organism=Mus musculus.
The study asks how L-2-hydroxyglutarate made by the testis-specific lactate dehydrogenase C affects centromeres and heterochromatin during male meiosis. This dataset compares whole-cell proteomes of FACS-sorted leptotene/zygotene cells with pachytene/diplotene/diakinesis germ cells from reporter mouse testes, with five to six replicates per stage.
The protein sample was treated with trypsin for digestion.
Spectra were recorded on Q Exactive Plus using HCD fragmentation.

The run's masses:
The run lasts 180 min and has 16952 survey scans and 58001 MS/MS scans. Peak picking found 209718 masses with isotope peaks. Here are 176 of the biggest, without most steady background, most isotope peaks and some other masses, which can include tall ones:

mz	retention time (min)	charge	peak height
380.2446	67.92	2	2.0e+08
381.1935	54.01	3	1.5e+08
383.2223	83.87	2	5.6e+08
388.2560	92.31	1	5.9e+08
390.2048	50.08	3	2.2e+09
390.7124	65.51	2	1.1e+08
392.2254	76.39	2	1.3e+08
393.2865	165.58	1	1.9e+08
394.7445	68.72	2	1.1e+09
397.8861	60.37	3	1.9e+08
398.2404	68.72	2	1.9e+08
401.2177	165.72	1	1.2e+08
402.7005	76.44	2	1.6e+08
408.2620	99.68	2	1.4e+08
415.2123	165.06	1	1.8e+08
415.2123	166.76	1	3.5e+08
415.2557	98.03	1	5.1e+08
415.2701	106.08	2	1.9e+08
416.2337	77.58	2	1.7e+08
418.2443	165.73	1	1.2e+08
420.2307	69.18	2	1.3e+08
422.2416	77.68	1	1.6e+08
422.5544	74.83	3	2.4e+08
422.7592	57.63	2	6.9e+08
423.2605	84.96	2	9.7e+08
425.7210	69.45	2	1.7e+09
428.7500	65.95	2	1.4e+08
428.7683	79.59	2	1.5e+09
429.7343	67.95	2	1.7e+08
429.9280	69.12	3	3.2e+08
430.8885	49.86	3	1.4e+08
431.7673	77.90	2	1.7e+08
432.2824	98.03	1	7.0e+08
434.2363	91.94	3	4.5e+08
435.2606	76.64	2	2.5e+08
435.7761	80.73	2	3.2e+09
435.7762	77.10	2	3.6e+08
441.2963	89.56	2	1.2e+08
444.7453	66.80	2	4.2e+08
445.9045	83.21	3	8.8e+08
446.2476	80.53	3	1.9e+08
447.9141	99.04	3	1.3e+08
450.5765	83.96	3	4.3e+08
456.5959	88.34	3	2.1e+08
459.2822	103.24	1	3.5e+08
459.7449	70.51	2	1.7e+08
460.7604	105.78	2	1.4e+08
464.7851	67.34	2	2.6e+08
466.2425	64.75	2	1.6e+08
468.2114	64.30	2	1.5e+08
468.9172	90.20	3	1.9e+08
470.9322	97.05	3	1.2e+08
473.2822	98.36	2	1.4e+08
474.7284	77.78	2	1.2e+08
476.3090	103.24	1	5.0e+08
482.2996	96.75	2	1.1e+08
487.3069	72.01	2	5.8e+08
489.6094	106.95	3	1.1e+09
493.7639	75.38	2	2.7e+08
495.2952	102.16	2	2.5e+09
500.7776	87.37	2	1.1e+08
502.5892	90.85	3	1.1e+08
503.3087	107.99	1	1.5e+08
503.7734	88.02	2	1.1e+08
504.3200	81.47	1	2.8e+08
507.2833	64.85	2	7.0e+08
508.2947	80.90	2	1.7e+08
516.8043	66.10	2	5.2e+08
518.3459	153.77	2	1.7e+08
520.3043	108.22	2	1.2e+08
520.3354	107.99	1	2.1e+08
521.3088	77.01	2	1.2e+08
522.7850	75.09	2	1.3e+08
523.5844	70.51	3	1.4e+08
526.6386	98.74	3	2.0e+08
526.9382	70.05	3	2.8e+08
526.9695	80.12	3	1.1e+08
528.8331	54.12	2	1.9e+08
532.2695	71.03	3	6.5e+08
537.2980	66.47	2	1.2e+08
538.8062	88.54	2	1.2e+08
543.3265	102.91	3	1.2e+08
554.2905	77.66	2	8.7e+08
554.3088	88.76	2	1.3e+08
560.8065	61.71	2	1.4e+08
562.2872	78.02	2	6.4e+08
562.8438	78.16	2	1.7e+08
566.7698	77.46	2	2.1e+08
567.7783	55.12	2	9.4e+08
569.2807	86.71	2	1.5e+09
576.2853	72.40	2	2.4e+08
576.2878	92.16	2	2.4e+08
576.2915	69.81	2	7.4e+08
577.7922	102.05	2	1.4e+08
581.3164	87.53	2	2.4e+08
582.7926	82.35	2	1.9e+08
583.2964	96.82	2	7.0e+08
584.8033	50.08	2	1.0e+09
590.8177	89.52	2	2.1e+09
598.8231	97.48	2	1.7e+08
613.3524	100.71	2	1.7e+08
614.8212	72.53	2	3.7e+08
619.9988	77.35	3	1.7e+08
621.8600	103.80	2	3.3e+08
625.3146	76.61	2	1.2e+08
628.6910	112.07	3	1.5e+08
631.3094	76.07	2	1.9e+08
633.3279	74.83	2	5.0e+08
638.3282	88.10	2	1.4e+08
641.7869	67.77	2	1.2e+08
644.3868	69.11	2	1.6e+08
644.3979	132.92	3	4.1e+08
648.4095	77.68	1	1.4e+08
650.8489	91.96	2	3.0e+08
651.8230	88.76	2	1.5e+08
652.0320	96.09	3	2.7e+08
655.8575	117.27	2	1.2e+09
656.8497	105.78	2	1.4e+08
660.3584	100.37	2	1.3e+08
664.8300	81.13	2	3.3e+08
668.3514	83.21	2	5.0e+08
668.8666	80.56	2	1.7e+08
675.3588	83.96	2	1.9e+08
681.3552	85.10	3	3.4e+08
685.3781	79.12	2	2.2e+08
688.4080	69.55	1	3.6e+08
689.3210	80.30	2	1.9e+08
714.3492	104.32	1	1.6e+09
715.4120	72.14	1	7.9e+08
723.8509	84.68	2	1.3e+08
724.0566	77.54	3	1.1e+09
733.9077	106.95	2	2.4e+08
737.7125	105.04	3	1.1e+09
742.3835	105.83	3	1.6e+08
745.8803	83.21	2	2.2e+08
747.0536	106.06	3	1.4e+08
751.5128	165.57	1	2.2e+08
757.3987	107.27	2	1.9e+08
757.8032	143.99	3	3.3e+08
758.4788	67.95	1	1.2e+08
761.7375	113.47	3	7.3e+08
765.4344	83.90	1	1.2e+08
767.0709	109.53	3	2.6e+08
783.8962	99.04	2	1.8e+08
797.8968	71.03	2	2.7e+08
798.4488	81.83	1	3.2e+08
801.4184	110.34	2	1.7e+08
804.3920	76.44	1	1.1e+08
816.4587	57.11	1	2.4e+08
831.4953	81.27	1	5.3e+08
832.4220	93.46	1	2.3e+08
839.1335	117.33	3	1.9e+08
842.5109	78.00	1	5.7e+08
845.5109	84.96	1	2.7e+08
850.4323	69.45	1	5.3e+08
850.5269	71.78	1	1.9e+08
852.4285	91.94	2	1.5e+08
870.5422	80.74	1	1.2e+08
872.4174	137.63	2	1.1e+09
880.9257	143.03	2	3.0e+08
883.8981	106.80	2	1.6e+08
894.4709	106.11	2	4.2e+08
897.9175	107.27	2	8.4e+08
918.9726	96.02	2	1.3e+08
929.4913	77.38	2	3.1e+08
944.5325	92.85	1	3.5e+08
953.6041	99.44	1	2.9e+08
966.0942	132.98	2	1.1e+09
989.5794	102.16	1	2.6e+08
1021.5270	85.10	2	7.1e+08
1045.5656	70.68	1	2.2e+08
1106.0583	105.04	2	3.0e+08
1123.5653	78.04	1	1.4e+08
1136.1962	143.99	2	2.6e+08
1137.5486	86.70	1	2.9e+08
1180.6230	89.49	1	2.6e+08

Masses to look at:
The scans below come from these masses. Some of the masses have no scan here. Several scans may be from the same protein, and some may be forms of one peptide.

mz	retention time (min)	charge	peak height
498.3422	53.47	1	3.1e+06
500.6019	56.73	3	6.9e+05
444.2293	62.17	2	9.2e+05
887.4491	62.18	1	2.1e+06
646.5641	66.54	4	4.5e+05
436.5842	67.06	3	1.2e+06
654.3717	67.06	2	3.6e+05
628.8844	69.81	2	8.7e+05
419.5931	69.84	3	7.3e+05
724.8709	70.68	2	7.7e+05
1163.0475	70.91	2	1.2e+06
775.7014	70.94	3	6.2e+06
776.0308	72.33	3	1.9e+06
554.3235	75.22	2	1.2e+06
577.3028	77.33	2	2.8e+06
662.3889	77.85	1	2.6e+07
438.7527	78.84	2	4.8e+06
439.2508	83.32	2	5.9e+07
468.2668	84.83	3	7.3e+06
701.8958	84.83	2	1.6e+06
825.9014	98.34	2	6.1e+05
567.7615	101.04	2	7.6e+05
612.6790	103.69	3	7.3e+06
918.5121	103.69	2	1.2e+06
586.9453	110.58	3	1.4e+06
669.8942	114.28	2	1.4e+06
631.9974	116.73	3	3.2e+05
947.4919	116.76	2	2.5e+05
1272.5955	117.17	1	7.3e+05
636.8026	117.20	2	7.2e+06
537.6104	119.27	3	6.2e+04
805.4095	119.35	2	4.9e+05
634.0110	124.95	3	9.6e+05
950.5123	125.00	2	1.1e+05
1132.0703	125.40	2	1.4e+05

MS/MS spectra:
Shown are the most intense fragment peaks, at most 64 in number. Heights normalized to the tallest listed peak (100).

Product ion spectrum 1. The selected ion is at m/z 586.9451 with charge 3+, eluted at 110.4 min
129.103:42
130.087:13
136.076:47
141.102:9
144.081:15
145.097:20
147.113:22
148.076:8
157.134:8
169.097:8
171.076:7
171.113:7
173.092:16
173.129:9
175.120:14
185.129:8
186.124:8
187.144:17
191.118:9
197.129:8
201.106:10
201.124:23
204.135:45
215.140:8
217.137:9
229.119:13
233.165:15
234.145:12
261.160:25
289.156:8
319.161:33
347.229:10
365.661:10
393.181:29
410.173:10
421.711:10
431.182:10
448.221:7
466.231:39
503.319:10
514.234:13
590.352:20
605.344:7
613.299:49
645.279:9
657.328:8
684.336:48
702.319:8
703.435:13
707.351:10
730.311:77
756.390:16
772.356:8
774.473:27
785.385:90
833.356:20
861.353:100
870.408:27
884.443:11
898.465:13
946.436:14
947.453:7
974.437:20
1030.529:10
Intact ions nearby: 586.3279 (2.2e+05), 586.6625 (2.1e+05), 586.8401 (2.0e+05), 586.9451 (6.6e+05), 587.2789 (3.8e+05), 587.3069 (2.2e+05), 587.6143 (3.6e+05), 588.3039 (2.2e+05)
Annotated peaks: 129.103 y1-H2O, 130.087 y1-NH3, 145.097 TA-CO internal, 147.113 y1, 173.092 TA internal, 186.124 y2-H2O, 187.144 IT-CO internal, 197.129 IT-H2O internal, 204.135 y2, 215.140 IT internal, 319.161 y3, 365.661 b7 2+, 410.173 FFD internal, 431.182 b8 2+, 448.221 y4-H2O, 466.231 y4, 613.299 y5, 684.336 y6, 702.319 a7, 730.311 b7, 785.385 y7, 833.356 a8, 861.353 b8, 898.465 y8, 974.437 b9
Best candidate: TDNRGGEMITAFFDGK (very high)
From: Scm polycomb group protein like 2 (Scml2, B1AVB5)

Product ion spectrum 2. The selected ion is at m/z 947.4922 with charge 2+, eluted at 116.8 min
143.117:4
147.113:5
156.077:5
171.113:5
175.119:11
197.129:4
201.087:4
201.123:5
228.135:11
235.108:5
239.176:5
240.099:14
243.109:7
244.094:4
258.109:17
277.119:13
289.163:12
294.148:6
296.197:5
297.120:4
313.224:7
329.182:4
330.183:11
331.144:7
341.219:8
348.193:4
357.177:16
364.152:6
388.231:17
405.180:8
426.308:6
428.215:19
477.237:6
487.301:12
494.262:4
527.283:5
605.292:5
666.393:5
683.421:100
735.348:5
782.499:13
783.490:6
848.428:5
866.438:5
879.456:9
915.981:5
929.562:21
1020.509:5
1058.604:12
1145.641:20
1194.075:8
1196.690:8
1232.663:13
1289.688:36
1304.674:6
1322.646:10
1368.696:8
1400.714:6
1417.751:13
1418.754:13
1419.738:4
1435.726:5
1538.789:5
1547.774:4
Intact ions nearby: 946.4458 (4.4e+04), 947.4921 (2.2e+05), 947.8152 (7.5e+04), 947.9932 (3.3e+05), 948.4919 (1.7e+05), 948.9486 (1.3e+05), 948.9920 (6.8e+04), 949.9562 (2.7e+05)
Annotated peaks: 175.119 y1, 197.129 VP internal, 201.123 b2, 235.108 SF internal, 240.099 EQ-H2O internal, 258.109 EQ internal, 277.119 FE internal, 289.163 y2, 296.197 VPV internal, 330.183 b3-H2O, 348.193 b3, 364.152 SFE internal, 388.231 y3, 405.180 FEQ internal, 477.237 b4, 487.301 y4, 605.292 b5, 666.393 y6-NH3, 683.421 y6, 782.499 y7, 929.562 y8, 1058.604 y9, 1145.641 y10, 1232.663 y11, 1289.688 y12, 1400.714 y13-NH3, 1417.751 y13, 1418.754 y13 isotope
Best candidate: LSFEQGSSEFVPVVVNR (very high)
From: Intraflagellar transport protein 122 homolog (Ift122, Q6NWV3)

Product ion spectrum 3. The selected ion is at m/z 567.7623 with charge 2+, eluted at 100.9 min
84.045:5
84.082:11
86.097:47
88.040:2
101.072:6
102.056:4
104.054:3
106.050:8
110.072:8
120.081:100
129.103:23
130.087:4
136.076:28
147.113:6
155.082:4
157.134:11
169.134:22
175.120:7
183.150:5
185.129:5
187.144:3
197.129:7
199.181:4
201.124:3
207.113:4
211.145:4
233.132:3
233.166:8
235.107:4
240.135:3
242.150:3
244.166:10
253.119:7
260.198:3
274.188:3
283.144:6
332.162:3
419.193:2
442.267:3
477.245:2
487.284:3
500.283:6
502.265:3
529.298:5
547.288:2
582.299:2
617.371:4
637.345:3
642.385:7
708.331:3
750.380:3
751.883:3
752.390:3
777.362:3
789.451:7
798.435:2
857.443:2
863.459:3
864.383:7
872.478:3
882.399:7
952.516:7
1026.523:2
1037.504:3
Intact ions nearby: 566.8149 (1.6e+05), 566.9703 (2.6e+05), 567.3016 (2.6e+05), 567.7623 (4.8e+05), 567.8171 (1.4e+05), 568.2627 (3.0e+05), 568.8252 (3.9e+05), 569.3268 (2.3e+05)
Annotated peaks: 84.082 imm. K-NH3, 88.040 a1, 106.050 y1, 120.081 imm. F, 136.076 imm. Y, 235.107 y2-H2O, 253.119 y2, 332.162 PFS internal, 419.193 PFSS internal, 708.331 b6, 777.362 b7-H2O, 864.383 b8-H2O, 882.399 b8
Best candidate: DGYKPFSSFS (high)
From: Protein maelstrom homolog (Mael, Q8BVN9)

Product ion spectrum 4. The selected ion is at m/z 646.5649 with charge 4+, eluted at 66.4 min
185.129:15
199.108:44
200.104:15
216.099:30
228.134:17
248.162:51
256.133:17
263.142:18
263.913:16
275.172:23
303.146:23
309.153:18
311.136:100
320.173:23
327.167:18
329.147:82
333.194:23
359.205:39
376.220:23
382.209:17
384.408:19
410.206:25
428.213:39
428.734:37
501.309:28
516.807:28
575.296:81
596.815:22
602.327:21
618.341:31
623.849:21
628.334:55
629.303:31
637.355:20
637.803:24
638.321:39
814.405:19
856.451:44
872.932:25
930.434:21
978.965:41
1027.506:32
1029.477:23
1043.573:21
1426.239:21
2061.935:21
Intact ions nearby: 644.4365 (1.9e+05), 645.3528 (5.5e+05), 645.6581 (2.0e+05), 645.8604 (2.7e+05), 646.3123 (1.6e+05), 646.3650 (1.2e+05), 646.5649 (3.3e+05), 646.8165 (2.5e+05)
Annotated peaks: 311.136 b3-H2O, 329.147 b3, 410.206 b4-H2O, 428.213 b4, 501.309 y4, 872.932 y16 2+, 930.434 y17 2+, 978.965 y18 2+, 1027.506 y9, 1029.477 y19 2+
Best candidate: EAQVPTPDTGTDQSKPENGEPKEK isolated at M+1 (high)
From: Scm polycomb group protein like 2 (Scml2, B1AVB5)

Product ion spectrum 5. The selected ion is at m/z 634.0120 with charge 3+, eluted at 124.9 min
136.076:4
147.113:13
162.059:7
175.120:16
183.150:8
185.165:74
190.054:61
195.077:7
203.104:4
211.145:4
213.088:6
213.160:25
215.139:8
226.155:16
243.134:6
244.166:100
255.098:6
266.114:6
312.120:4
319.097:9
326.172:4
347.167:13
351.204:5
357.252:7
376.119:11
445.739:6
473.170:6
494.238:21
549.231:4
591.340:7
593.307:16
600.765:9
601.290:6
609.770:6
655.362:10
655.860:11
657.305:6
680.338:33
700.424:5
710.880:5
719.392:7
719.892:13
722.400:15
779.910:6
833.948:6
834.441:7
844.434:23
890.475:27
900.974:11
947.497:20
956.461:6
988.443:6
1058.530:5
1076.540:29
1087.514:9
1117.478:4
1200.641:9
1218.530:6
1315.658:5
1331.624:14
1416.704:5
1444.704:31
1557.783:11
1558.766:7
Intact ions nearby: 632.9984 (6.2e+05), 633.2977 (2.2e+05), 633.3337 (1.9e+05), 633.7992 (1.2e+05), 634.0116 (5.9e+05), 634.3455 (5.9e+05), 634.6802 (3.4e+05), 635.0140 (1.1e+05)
Annotated peaks: 147.113 y1, 185.165 a2, 213.160 b2, 226.155 y2-H2O, 244.166 y2, 357.252 y3, 376.119 EDM internal, 700.424 y6, 722.400 y12 2+, 779.910 y13 2+, 844.434 y14 2+, 900.974 y15 2+, 956.461 b8, 1087.514 b9
Best candidate: VLEDVREDMLETLIPK (very high)
From: G-patch domain and KOW motifs-containing protein (Gpkow, Q56A08)

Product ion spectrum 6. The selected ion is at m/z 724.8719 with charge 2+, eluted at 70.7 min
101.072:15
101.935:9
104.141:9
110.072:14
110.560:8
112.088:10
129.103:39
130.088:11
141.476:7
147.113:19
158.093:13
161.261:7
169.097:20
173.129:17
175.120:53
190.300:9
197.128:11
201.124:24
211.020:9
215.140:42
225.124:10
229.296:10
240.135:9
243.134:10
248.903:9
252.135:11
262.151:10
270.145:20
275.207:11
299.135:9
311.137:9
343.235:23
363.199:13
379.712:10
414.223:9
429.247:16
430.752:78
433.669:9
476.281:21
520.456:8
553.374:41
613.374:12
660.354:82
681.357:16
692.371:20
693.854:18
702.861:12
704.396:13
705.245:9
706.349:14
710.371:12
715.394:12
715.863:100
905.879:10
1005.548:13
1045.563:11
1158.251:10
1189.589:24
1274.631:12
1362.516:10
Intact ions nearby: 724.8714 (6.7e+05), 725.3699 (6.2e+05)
Annotated peaks: 112.088 imm. R-NH3, 158.093 y1-NH3, 175.120 y1, 215.140 a2, 225.124 b2-H2O, 243.134 b2, 262.151 y2, 363.199 y3, 430.752 y7 2+, 476.281 y4, 660.354 y12 2+, 704.396 y6, 715.863 precursor-H2O 2+, 1189.589 y11-NH3, 1274.631 b12
Best candidate: EIGSSDREVLTSR (very high)
From: Polyribonucleotide nucleotidyltransferase 1, mitochondrial (Pnpt1, Q8K1R3)

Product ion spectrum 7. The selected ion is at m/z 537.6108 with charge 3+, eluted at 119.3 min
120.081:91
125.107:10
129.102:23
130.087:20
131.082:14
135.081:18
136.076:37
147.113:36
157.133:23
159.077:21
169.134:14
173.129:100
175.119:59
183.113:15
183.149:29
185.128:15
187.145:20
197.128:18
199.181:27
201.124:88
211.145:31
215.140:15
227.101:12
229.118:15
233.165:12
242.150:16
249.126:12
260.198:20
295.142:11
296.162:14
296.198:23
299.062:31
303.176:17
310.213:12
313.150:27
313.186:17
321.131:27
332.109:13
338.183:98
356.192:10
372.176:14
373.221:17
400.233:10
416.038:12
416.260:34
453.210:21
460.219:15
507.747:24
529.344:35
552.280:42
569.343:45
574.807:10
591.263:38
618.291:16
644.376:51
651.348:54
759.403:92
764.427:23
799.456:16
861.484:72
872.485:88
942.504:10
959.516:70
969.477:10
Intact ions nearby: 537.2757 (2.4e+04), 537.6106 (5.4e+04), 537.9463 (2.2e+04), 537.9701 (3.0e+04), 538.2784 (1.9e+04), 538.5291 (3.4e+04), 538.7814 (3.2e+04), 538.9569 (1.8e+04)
Annotated peaks: 120.081 imm. F, 131.082 a2, 136.076 imm. Y, 159.077 b2, 175.119 y1, 295.142 PSQ-H2O internal, 310.213 PLV internal, 313.150 PSQ internal, 338.183 y2, 453.210 y3, 460.219 PSQF internal, 552.280 y4, 591.263 PSQFM internal, 618.291 b6, 651.348 y5, 764.427 y6, 861.484 y7
Best candidate: ASPSQFMPLVVDYR isolated at M+1 (very high)
From: Polyribonucleotide nucleotidyltransferase 1, mitochondrial (Pnpt1, Q8K1R3)

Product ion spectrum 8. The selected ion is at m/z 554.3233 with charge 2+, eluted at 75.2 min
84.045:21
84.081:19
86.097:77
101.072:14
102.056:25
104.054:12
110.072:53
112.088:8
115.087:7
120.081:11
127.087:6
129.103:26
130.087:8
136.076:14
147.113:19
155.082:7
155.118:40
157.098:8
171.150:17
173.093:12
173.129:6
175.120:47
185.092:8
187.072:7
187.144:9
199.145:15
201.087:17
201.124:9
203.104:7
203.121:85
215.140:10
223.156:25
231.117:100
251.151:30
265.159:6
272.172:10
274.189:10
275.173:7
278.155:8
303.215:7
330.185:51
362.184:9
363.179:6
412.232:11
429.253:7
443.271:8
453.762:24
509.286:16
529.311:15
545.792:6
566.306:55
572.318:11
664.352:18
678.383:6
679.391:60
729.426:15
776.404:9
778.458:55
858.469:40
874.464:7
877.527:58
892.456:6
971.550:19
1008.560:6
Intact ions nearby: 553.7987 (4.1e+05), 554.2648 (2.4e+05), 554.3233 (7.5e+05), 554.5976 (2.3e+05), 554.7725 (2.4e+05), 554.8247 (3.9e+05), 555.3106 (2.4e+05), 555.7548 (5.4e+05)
Annotated peaks: 84.081 imm. K-NH3, 86.097 imm. L/I, 104.054 imm. M, 110.072 imm. H, 127.087 GP-CO internal, 129.103 y1-H2O, 130.087 y1-NH3, 147.113 y1, 155.082 GP internal, 171.150 VV-CO internal, 199.145 VV internal, 203.121 a2, 231.117 b2, 275.173 y3, 330.185 b3, 363.179 GPHA internal, 412.232 y4, 429.253 b4, 443.271 MVVL internal, 509.286 y5, 566.306 y6, 679.391 y7, 778.458 y8, 877.527 y9, 1008.560 y10
Best candidate: VMVVLGPHAGK (very high)
From: G-patch domain and KOW motifs-containing protein (Gpkow, Q56A08)

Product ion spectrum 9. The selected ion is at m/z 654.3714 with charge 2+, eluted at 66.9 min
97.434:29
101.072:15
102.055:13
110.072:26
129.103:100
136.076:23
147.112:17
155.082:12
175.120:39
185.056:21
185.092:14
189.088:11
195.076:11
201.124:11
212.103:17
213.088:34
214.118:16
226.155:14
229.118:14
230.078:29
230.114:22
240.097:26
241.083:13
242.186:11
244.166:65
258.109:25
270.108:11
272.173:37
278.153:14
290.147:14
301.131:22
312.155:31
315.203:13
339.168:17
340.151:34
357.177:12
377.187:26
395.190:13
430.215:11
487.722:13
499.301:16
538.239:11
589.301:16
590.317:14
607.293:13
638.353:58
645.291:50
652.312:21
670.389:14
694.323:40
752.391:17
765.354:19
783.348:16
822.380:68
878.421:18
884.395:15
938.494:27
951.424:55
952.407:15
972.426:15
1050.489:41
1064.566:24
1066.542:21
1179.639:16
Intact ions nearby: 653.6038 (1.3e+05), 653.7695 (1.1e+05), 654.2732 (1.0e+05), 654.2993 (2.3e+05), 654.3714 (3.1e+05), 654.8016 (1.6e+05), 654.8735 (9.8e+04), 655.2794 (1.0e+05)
Annotated peaks: 101.072 imm. Q, 102.055 imm. E, 129.103 y1-H2O, 147.112 y1, 226.155 y2-H2O, 242.186 b2, 244.166 y2, 315.203 y3, 590.317 y11 2+, 638.353 y6, 670.389 b6, 752.391 y7, 938.494 y9, 1064.566 b10, 1066.542 y10, 1179.639 y11
Best candidate: KLQSVNPPEAPK (very high)
From: G-patch domain and KOW motifs-containing protein (Gpkow, Q56A08)
Another precursor seems to contribute: QEVEGASTEAMR (2+, m/z 654.30): 175.120 y1, 258.109 b2, 357.177 b3, 694.323 y6, 765.354 y7, 822.380 y8, 951.424 y9, 1050.489 y10

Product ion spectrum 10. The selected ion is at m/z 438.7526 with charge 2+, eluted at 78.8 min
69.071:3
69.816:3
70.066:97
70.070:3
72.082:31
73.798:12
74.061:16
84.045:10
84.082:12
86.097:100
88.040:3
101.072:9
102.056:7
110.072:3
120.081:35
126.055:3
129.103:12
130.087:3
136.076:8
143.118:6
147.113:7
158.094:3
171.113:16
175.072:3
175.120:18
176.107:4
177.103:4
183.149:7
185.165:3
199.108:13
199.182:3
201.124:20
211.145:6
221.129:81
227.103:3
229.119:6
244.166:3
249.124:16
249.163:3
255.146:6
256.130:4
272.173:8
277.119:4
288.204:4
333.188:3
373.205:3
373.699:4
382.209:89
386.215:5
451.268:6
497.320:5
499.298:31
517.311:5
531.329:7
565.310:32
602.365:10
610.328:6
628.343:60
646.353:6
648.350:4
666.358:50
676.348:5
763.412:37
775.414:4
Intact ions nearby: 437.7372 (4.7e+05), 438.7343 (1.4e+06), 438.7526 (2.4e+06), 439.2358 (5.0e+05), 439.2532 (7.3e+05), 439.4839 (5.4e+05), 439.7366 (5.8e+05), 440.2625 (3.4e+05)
Annotated peaks: 70.066 imm. P, 74.061 imm. T, 86.097 imm. L/I, 136.076 imm. Y, 158.094 y1-NH3, 171.113 PT-CO internal, 175.120 y1, 183.149 a2, 199.108 PT internal, 211.145 b2, 288.204 y2, 373.205 y6-H2O 2+, 373.699 y6-NH3 2+, 382.209 y6 2+, 451.268 y3, 565.310 y4, 648.350 y5-H2O, 666.358 y5, 763.412 y6
Best candidate: IPTNYLR (very high)
From: Polyribonucleotide nucleotidyltransferase 1, mitochondrial (Pnpt1, Q8K1R3)
Another precursor seems to contribute: TFEINPR (2+, m/z 438.73): 249.124 b2, 272.173 y2, 386.215 y3, 499.298 y4, 628.343 y5, 775.414 y6

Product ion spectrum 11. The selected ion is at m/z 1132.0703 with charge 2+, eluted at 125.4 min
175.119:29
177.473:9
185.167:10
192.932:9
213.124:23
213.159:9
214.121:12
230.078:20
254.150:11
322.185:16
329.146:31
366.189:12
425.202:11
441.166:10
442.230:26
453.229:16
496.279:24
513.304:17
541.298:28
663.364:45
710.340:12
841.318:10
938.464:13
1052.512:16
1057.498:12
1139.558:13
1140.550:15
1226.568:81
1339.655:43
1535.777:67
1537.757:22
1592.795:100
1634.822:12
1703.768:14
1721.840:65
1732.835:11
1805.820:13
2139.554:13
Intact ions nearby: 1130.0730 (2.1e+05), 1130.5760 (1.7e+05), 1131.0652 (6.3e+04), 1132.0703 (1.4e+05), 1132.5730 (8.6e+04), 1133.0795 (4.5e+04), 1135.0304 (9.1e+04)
Annotated peaks: 175.119 y1, 185.167 a2, 213.159 b2, 214.121 NV internal, 230.078 DN internal, 254.150 GPV internal, 322.185 y2, 329.146 VDN internal, 425.202 b4-NH3, 442.230 b4, 453.229 y3, 513.304 a5, 541.298 b5, 663.364 y5, 710.340 b7-NH3, 938.464 y8, 1052.512 y9, 1226.568 y11, 1339.655 y12, 1535.777 y14, 1592.795 y15, 1721.840 y16
Best candidate: LVDNVEGPVISSNGSMPLMFR isolated at M+1 (very high)
From: Spindle and centriole-associated protein 1 (Spice1, Q8C804)

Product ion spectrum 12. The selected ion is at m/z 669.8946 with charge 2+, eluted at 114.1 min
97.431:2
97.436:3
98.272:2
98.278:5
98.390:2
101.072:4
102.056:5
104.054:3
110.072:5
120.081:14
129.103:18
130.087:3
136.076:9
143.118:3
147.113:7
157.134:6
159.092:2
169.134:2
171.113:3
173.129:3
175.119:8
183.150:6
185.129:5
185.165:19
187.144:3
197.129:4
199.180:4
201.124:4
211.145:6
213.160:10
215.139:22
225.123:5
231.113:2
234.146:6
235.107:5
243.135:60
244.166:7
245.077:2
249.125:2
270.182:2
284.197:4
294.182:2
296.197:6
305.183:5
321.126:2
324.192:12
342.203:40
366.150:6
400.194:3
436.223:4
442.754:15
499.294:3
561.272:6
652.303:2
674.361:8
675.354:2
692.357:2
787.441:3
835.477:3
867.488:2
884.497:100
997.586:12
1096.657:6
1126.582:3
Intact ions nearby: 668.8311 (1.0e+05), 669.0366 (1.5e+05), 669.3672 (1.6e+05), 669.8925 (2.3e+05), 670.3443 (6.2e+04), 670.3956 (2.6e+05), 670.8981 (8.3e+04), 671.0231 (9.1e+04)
Annotated peaks: 101.072 imm. Q, 102.056 a1, 175.119 y1, 183.150 IP-CO internal, 185.165 LV-CO internal, 211.145 IP internal, 213.160 LV internal, 215.139 a2, 225.123 b2-H2O, 243.135 b2, 324.192 b3-H2O, 342.203 b3, 442.754 y8 2+, 499.294 y9 2+, 561.272 y5, 674.361 y6, 787.441 y7, 884.497 y8, 997.586 y9, 1096.657 y10
Best candidate: ELVIPLIQNGSR (very high)
From: G-patch domain and KOW motifs-containing protein (Gpkow, Q56A08)

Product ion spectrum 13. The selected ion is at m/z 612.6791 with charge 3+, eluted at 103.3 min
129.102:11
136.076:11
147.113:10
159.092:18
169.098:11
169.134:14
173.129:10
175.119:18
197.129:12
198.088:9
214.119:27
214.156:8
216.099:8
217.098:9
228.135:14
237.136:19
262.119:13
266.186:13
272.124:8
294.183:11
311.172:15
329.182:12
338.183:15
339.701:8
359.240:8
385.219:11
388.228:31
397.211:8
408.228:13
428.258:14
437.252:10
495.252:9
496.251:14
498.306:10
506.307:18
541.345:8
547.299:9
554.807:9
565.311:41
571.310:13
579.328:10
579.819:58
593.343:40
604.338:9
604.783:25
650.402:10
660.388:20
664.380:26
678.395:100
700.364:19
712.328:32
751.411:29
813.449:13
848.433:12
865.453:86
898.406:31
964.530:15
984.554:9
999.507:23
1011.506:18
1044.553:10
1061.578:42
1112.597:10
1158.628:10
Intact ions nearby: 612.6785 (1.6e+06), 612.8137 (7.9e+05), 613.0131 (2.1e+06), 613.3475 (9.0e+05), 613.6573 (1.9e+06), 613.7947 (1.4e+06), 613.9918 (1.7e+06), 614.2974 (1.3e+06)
Annotated peaks: 169.134 PV-CO internal, 175.119 y1, 197.129 PV internal, 228.135 VQ internal, 237.136 b2, 294.183 PPV internal, 311.172 PVN internal, 329.182 TVQ internal, 338.183 b3, 339.701 b6 2+, 359.240 y3, 388.228 b7 2+, 408.228 PPVN internal, 437.252 b4, 506.307 y4, 547.299 b5-H2O, 565.311 b5, 571.310 y11-NH3 2+, 579.819 y11 2+, 593.343 y5, 650.402 a6, 660.388 b6-H2O, 664.380 y6, 678.395 b6, 751.411 y7, 848.433 y8-NH3, 865.453 y8, 964.530 y9, 1044.553 y10-NH3, 1061.578 y10, 1158.628 y11
Best candidate: VHTVQLPPVNSASFALR (very high)
From: Scm polycomb group protein like 2 (Scml2, B1AVB5)
Another precursor seems to contribute: VNLEAAELGEISDIHTK (3+, m/z 613.66): 147.113 y1, 214.119 b2, 385.219 y3, 498.306 y4, 700.364 y6, 813.449 y7, 999.507 y9, 1112.597 y10

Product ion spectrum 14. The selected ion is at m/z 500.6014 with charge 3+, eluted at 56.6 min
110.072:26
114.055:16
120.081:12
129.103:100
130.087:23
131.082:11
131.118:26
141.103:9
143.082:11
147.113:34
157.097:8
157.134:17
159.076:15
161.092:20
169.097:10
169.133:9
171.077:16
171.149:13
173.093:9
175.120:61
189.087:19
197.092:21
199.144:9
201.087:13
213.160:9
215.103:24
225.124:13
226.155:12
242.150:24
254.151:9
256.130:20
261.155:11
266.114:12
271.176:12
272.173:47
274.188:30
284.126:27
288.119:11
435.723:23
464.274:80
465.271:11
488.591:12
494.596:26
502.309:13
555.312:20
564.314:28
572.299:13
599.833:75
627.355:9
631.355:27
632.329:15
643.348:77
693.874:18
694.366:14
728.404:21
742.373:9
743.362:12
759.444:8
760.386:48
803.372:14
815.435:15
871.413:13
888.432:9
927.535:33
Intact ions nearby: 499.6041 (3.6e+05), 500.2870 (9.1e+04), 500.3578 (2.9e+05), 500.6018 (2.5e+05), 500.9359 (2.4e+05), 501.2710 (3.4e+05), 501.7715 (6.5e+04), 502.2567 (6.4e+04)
Annotated peaks: 114.055 b1, 175.120 y1, 197.092 b2-H2O, 215.103 b2, 284.126 b3-H2O, 288.119 SAE internal, 464.274 y8 2+, 494.596 precursor-H2O 3+, 502.309 y4, 555.312 y10-H2O 2+, 564.314 y10 2+, 599.833 y11 2+, 631.355 y5, 643.348 y12 2+, 693.874 y13 2+, 759.444 y6, 927.535 y8
Best candidate: [Acetyl]-ATSAEAPAKEAQKR (very high)
From: KRR1 small subunit processome component homolog (Krr1, Q8BGA5)

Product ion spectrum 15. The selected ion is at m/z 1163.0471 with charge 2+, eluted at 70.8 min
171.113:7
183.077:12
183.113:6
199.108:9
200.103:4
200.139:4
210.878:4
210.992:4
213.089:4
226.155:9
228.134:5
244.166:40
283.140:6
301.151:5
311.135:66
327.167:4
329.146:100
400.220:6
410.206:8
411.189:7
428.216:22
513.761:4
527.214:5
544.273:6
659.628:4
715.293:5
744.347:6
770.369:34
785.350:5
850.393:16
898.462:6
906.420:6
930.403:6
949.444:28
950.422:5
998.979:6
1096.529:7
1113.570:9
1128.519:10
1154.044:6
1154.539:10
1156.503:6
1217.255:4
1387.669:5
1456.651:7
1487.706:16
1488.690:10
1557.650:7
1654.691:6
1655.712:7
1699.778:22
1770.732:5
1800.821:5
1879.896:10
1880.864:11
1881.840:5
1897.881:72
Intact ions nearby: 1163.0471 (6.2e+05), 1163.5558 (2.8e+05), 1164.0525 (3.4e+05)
Annotated peaks: 171.113 PT-CO internal, 183.077 b2-H2O, 199.108 PT internal, 200.103 AQ internal, 200.139 QV-CO internal, 213.089 PD internal, 226.155 y2-H2O, 228.134 QV internal, 244.166 y2, 301.151 a3, 311.135 b3-H2O, 329.146 b3, 400.220 a4, 410.206 b4-H2O, 411.189 b4-NH3, 428.216 b4, 527.214 PENGE internal, 544.273 y5, 744.347 y14 2+, 770.369 y7, 850.393 y16 2+, 898.462 y8, 949.444 y18 2+, 998.979 y19 2+, 1096.529 y10-NH3, 1154.044 precursor-H2O 2+, 1154.539 precursor-NH3 2+, 1487.706 y14, 1699.778 y16, 1800.821 y17, 1880.864 y18-NH3, 1897.881 y18
Best candidate: EAQVPTPDTGTDQSKPENGEPK (high)
From: Scm polycomb group protein like 2 (Scml2, B1AVB5)

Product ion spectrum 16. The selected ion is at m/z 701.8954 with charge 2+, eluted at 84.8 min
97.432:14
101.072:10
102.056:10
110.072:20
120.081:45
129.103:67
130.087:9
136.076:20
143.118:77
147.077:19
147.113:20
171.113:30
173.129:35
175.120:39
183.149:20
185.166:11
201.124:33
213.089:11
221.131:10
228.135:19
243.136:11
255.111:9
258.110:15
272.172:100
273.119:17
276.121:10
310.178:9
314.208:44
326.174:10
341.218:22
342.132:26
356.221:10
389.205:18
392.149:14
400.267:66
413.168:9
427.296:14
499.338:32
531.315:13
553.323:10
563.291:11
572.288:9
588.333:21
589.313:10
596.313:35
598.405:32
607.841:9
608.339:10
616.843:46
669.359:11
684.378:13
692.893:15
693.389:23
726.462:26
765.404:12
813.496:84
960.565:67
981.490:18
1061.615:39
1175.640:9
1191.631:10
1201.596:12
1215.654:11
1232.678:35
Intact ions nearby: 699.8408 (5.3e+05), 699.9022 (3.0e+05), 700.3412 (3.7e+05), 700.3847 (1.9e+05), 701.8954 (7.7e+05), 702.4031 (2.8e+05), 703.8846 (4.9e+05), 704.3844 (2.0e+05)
Annotated peaks: 101.072 imm. Q, 120.081 imm. F, 143.118 a2, 171.113 b2, 175.120 y1, 228.135 b3, 255.111 GNT-H2O internal, 272.172 y2, 273.119 GNT internal, 400.267 y3, 499.338 y4, 531.315 y9 2+, 572.288 b6-H2O, 588.333 y10 2+, 598.405 y5, 607.841 y11-H2O 2+, 608.339 y11-H2O 2+ isotope, 616.843 y11 2+, 692.893 precursor-H2O 2+, 693.389 precursor-NH3 2+, 726.462 y6, 813.496 y7, 960.565 y8, 1061.615 y9, 1215.654 y11-NH3, 1232.678 y11
Best candidate: GIGNTFSQVVKPR (very high)
From: G-patch domain and KOW motifs-containing protein (Gpkow, Q56A08)

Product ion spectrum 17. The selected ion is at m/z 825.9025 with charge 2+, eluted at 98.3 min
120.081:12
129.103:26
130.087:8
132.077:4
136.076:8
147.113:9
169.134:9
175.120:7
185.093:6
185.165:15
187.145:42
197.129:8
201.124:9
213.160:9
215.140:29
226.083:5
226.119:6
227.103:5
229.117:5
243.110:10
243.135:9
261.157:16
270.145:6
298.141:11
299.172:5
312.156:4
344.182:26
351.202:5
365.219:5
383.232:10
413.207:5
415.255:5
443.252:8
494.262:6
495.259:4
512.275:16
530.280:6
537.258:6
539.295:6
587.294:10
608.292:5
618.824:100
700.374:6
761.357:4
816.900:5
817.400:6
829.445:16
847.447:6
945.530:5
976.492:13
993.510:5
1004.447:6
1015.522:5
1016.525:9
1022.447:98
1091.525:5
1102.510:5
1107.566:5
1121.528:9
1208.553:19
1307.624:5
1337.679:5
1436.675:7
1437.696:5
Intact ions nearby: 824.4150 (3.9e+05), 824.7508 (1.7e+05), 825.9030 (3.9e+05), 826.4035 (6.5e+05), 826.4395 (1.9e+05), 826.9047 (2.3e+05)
Annotated peaks: 129.103 y1-H2O, 130.087 y1-NH3, 147.113 y1, 187.145 a2, 197.129 b2-H2O, 201.124 EV-CO internal, 215.140 b2, 229.117 EV internal, 243.135 IE internal, 344.182 b3, 383.232 VSVP internal, 415.255 a4, 443.252 b4, 512.275 b5-H2O, 530.280 b5, 537.258 y5, 608.292 y6, 816.900 precursor-H2O 2+, 817.400 precursor-NH3 2+, 1004.447 y10-H2O, 1022.447 y10, 1121.528 y11, 1208.553 y12, 1307.624 y13, 1436.675 y14
Best candidate: TIEVSVPGMEASESSK (very high)
From: Spindle and centriole-associated protein 1 (Spice1, Q8C804)

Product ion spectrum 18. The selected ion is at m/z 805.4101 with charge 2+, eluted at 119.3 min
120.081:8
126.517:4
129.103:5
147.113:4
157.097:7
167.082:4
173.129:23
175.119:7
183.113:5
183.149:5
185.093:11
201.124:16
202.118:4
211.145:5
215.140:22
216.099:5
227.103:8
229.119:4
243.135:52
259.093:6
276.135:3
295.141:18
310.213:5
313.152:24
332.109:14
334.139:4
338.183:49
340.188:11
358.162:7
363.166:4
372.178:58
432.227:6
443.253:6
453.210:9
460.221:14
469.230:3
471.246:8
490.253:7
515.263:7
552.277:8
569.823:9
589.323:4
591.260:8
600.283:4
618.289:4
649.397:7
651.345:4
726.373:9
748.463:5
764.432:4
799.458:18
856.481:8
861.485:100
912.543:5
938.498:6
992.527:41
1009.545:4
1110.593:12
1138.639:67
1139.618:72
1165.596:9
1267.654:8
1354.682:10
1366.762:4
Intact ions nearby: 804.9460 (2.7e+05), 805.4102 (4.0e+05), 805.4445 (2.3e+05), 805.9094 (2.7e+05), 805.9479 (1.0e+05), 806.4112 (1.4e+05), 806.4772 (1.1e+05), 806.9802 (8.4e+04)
Annotated peaks: 120.081 imm. F, 175.119 y1, 295.141 PSQ-H2O internal, 310.213 PLV internal, 313.152 PSQ internal, 338.183 y2, 363.166 SQF internal, 453.210 y3, 460.221 PSQF internal, 552.277 y4, 591.260 PSQFM internal, 600.283 b6-H2O, 618.289 b6, 651.345 y5, 726.373 y12 2+, 764.432 y6, 861.485 y7, 992.527 y8, 1267.654 y10, 1354.682 y11
Best candidate: ASPSQFMPLVVDYR (very high)
From: Polyribonucleotide nucleotidyltransferase 1, mitochondrial (Pnpt1, Q8K1R3)

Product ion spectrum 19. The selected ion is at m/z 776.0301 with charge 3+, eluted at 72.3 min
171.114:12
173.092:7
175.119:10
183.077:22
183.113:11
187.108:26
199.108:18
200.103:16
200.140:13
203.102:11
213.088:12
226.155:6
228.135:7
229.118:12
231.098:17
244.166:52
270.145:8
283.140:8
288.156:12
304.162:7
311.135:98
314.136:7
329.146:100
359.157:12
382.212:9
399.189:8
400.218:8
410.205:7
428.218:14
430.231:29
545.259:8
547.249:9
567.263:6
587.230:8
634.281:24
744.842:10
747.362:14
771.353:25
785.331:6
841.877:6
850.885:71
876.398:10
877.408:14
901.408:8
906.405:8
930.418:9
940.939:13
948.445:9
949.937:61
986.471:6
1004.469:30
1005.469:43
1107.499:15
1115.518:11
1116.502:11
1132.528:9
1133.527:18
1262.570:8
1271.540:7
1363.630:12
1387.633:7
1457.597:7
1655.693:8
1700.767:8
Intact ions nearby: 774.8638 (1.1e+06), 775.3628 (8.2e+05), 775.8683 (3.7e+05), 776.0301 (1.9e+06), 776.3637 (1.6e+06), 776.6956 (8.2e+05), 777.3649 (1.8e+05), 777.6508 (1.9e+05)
Compared with scan 15, this peptide measures about 0.99 Da heavier. Recurring here: that scan's b3, b4 and y2. Moved by the same mass, divided by the ion's charge: that scan's y5 to 545.259, y7 to 771.353, y14 2+ to 744.842, y16 to 1700.767, y16 2+ to 850.885.
Annotated peaks: 171.114 PT-CO internal, 173.092 a2, 183.077 b2-H2O, 187.108 y3 2+, 199.108 PT internal, 200.103 AQ internal, 200.140 QV-CO internal, 213.088 PD internal, 226.155 y2-H2O, 228.135 QV internal, 244.166 y2, 311.135 b3-H2O, 314.136 TPD internal, 329.146 b3, 400.218 a4, 410.205 b4-H2O, 428.218 b4, 430.231 y4, 545.259 y5, 587.230 PDTGTD internal, 744.842 y14 2+, 771.353 y7, 841.877 y16-H2O 2+, 850.885 y16 2+, 901.408 y17 2+, 940.939 y18-H2O 2+, 949.937 y18 2+, 1387.633 y13, 1700.767 y16
Best candidate: EAQVPTPDTGTDQSKPEN[Deamidated]GEPK (very high)
From: Scm polycomb group protein like 2 (Scml2, B1AVB5)

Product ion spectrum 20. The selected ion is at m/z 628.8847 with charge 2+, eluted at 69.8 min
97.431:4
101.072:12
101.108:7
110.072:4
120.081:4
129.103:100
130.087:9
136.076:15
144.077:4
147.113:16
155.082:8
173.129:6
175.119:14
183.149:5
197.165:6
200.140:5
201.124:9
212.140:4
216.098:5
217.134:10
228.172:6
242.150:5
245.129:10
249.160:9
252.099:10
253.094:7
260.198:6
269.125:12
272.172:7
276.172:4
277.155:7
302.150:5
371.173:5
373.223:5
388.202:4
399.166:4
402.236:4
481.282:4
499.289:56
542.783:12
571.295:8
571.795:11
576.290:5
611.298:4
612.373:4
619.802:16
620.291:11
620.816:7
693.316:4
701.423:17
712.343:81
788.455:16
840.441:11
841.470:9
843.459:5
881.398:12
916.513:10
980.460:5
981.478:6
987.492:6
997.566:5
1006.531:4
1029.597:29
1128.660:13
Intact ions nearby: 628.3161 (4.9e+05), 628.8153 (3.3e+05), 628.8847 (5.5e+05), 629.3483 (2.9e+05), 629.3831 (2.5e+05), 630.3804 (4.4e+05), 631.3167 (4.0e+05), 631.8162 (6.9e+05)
Annotated peaks: 101.072 imm. Q, 101.108 a1, 129.103 y1-H2O, 130.087 y1-NH3, 147.113 y1, 228.172 b2, 260.198 y2, 499.289 b10 2+, 701.423 y7, 788.455 y8, 916.513 y9, 997.566 b10, 1029.597 y10, 1128.660 y11
Best candidate: KVLQSPATTALK (very high)
From: Polyribonucleotide nucleotidyltransferase 1, mitochondrial (Pnpt1, Q8K1R3)

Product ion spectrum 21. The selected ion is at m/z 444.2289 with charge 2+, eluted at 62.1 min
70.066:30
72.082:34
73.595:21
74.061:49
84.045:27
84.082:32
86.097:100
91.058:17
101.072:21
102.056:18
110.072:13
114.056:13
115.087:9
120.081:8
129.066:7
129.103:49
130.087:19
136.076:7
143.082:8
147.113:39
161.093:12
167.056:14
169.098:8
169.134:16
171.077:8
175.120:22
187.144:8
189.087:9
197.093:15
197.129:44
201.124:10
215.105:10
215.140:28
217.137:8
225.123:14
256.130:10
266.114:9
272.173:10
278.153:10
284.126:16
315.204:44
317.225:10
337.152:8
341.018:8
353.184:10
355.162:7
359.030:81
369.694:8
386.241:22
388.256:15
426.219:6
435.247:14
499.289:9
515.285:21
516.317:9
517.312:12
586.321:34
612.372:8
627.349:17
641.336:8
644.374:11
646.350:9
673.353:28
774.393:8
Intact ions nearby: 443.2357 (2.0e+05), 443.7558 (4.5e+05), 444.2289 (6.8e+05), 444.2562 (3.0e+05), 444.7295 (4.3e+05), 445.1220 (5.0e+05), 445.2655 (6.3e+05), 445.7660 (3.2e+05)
Against scan 14, this peptide measures about 612.34 Da lighter. Recurring here: that scan's b1 and b2. Shifted by that mass: that scan's y8 to 315.204 (y3 here).
Annotated peaks: 70.066 imm. P, 74.061 imm. T, 84.045 imm. E-H2O, 84.082 imm. K-NH3, 102.056 imm. E, 114.056 b1, 129.103 y1-H2O, 130.087 y1-NH3, 147.113 y1, 197.093 b2-H2O, 201.124 y2-NH3, 215.105 b2, 284.126 b3-H2O, 315.204 y3, 355.162 b4-H2O, 386.241 y4, 515.285 y5, 586.321 y6, 673.353 y7
Best candidate: [Acetyl]-ATSAEAPAK (very high)
From: KRR1 small subunit processome component homolog (Krr1, Q8BGA5)

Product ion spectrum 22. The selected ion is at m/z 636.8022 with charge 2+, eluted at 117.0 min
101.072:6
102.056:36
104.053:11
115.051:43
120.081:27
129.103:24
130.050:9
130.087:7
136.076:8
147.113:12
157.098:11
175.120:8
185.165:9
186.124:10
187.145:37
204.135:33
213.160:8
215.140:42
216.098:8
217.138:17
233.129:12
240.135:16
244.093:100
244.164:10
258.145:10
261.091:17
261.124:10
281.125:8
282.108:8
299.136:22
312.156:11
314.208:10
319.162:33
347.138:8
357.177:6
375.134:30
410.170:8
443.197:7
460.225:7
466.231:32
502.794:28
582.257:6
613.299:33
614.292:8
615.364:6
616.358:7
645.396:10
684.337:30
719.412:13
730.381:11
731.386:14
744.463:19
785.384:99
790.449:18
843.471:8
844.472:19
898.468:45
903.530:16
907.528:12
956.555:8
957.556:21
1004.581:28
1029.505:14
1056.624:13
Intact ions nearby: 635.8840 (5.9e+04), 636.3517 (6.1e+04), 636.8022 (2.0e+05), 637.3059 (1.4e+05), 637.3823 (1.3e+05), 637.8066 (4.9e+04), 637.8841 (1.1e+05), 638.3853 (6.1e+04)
Compared with scan 1, the neutral mass is about 486.22 Da lighter. Shared peaks include scan 1's y1, y2, y3, y4, y5, y6, y7 and y8. Moved by the same mass: that scan's b7 to 244.093 (b3 here), b8 to 375.134 (b4 here).
Annotated peaks: 102.056 imm. E, 104.053 imm. M, 115.051 b2, 120.081 imm. F, 129.103 y1-H2O, 130.087 y1-NH3, 147.113 y1, 186.124 y2-H2O, 187.145 IT-CO internal, 204.135 y2, 215.140 IT internal, 216.098 a3, 244.093 b3, 261.091 EM internal, 319.162 y3, 347.138 a4, 375.134 b4, 410.170 FFD internal, 466.231 y4, 613.299 y5, 684.337 y6, 785.384 y7, 898.468 y8, 1029.505 y9
Best candidate: GGEMITAFFDGK (very high)
From: Scm polycomb group protein like 2 (Scml2, B1AVB5)

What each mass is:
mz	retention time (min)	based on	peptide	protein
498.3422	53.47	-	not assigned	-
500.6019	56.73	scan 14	[Acetyl]-ATSAEAPAKEAQKR	Krr1
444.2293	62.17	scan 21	[Acetyl]-ATSAEAPAK	Krr1
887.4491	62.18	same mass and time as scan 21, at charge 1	[Acetyl]-ATSAEAPAK	Krr1
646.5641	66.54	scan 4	EAQVPTPDTGTDQSKPENGEPKEK isolated at M+1	Scml2
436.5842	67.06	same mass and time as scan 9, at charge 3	KLQSVNPPEAPK	Gpkow
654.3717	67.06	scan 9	KLQSVNPPEAPK	Gpkow
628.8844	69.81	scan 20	KVLQSPATTALK	Pnpt1
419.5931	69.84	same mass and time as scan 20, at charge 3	KVLQSPATTALK	Pnpt1
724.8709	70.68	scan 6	EIGSSDREVLTSR	Pnpt1
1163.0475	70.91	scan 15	EAQVPTPDTGTDQSKPENGEPK	Scml2
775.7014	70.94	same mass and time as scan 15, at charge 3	EAQVPTPDTGTDQSKPENGEPK	Scml2
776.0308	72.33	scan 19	EAQVPTPDTGTDQSKPEN[Deamidated]GEPK	Scml2
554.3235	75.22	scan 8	VMVVLGPHAGK	Gpkow
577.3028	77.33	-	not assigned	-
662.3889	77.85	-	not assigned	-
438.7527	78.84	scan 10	IPTNYLR	Pnpt1
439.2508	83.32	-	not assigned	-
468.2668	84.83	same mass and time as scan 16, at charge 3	GIGNTFSQVVKPR	Gpkow
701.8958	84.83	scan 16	GIGNTFSQVVKPR	Gpkow
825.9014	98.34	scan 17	TIEVSVPGMEASESSK	Spice1
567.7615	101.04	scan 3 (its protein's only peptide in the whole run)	DGYKPFSSFS	Mael (rests on one peptide)
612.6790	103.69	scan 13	VHTVQLPPVNSASFALR	Scml2
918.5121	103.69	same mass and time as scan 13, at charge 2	VHTVQLPPVNSASFALR	Scml2
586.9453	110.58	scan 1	TDNRGGEMITAFFDGK	Scml2
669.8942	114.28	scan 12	ELVIPLIQNGSR	Gpkow
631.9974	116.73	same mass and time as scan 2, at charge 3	LSFEQGSSEFVPVVVNR	Ift122
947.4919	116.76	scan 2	LSFEQGSSEFVPVVVNR	Ift122
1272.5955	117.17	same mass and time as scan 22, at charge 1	GGEMITAFFDGK	Scml2
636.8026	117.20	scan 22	GGEMITAFFDGK	Scml2
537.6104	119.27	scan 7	ASPSQFMPLVVDYR isolated at M+1	Pnpt1
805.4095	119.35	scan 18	ASPSQFMPLVVDYR	Pnpt1
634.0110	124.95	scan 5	VLEDVREDMLETLIPK	Gpkow
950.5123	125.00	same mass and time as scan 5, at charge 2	VLEDVREDMLETLIPK	Gpkow
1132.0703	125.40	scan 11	LVDNVEGPVISSNGSMPLMFR isolated at M+1	Spice1

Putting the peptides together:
- Scans 1, 4, 13, 15, 19 and 22: 5 peptides of Scm polycomb group protein like 2 (Scml2, B1AVB5). These scans cover residues 796-828 and 851-874 of its 905 residues.
- Scans 5, 8, 9, 12 and 16: 5 peptides of G-patch domain and KOW motifs-containing protein (Gpkow, Q56A08). These scans cover residues 54-77, 182-194, 413-428 and 434-444 of its 488 residues.
- Scans 6, 7, 10, 18 and 20: 4 peptides of Polyribonucleotide nucleotidyltransferase 1, mitochondrial (Pnpt1, Q8K1R3). These scans cover residues 90-103, 112-118, 120-132 and 750-761 of its 783 residues.
- Scans 11 and 17: 2 peptides of Spindle and centriole-associated protein 1 (Spice1, Q8C804). These scans cover residues 477-497 and 785-800 of its 860 residues.
- Scans 14 and 21: 2 peptides of KRR1 small subunit processome component homolog (Krr1, Q8BGA5). These scans cover residues 2-15 of its 380 residues.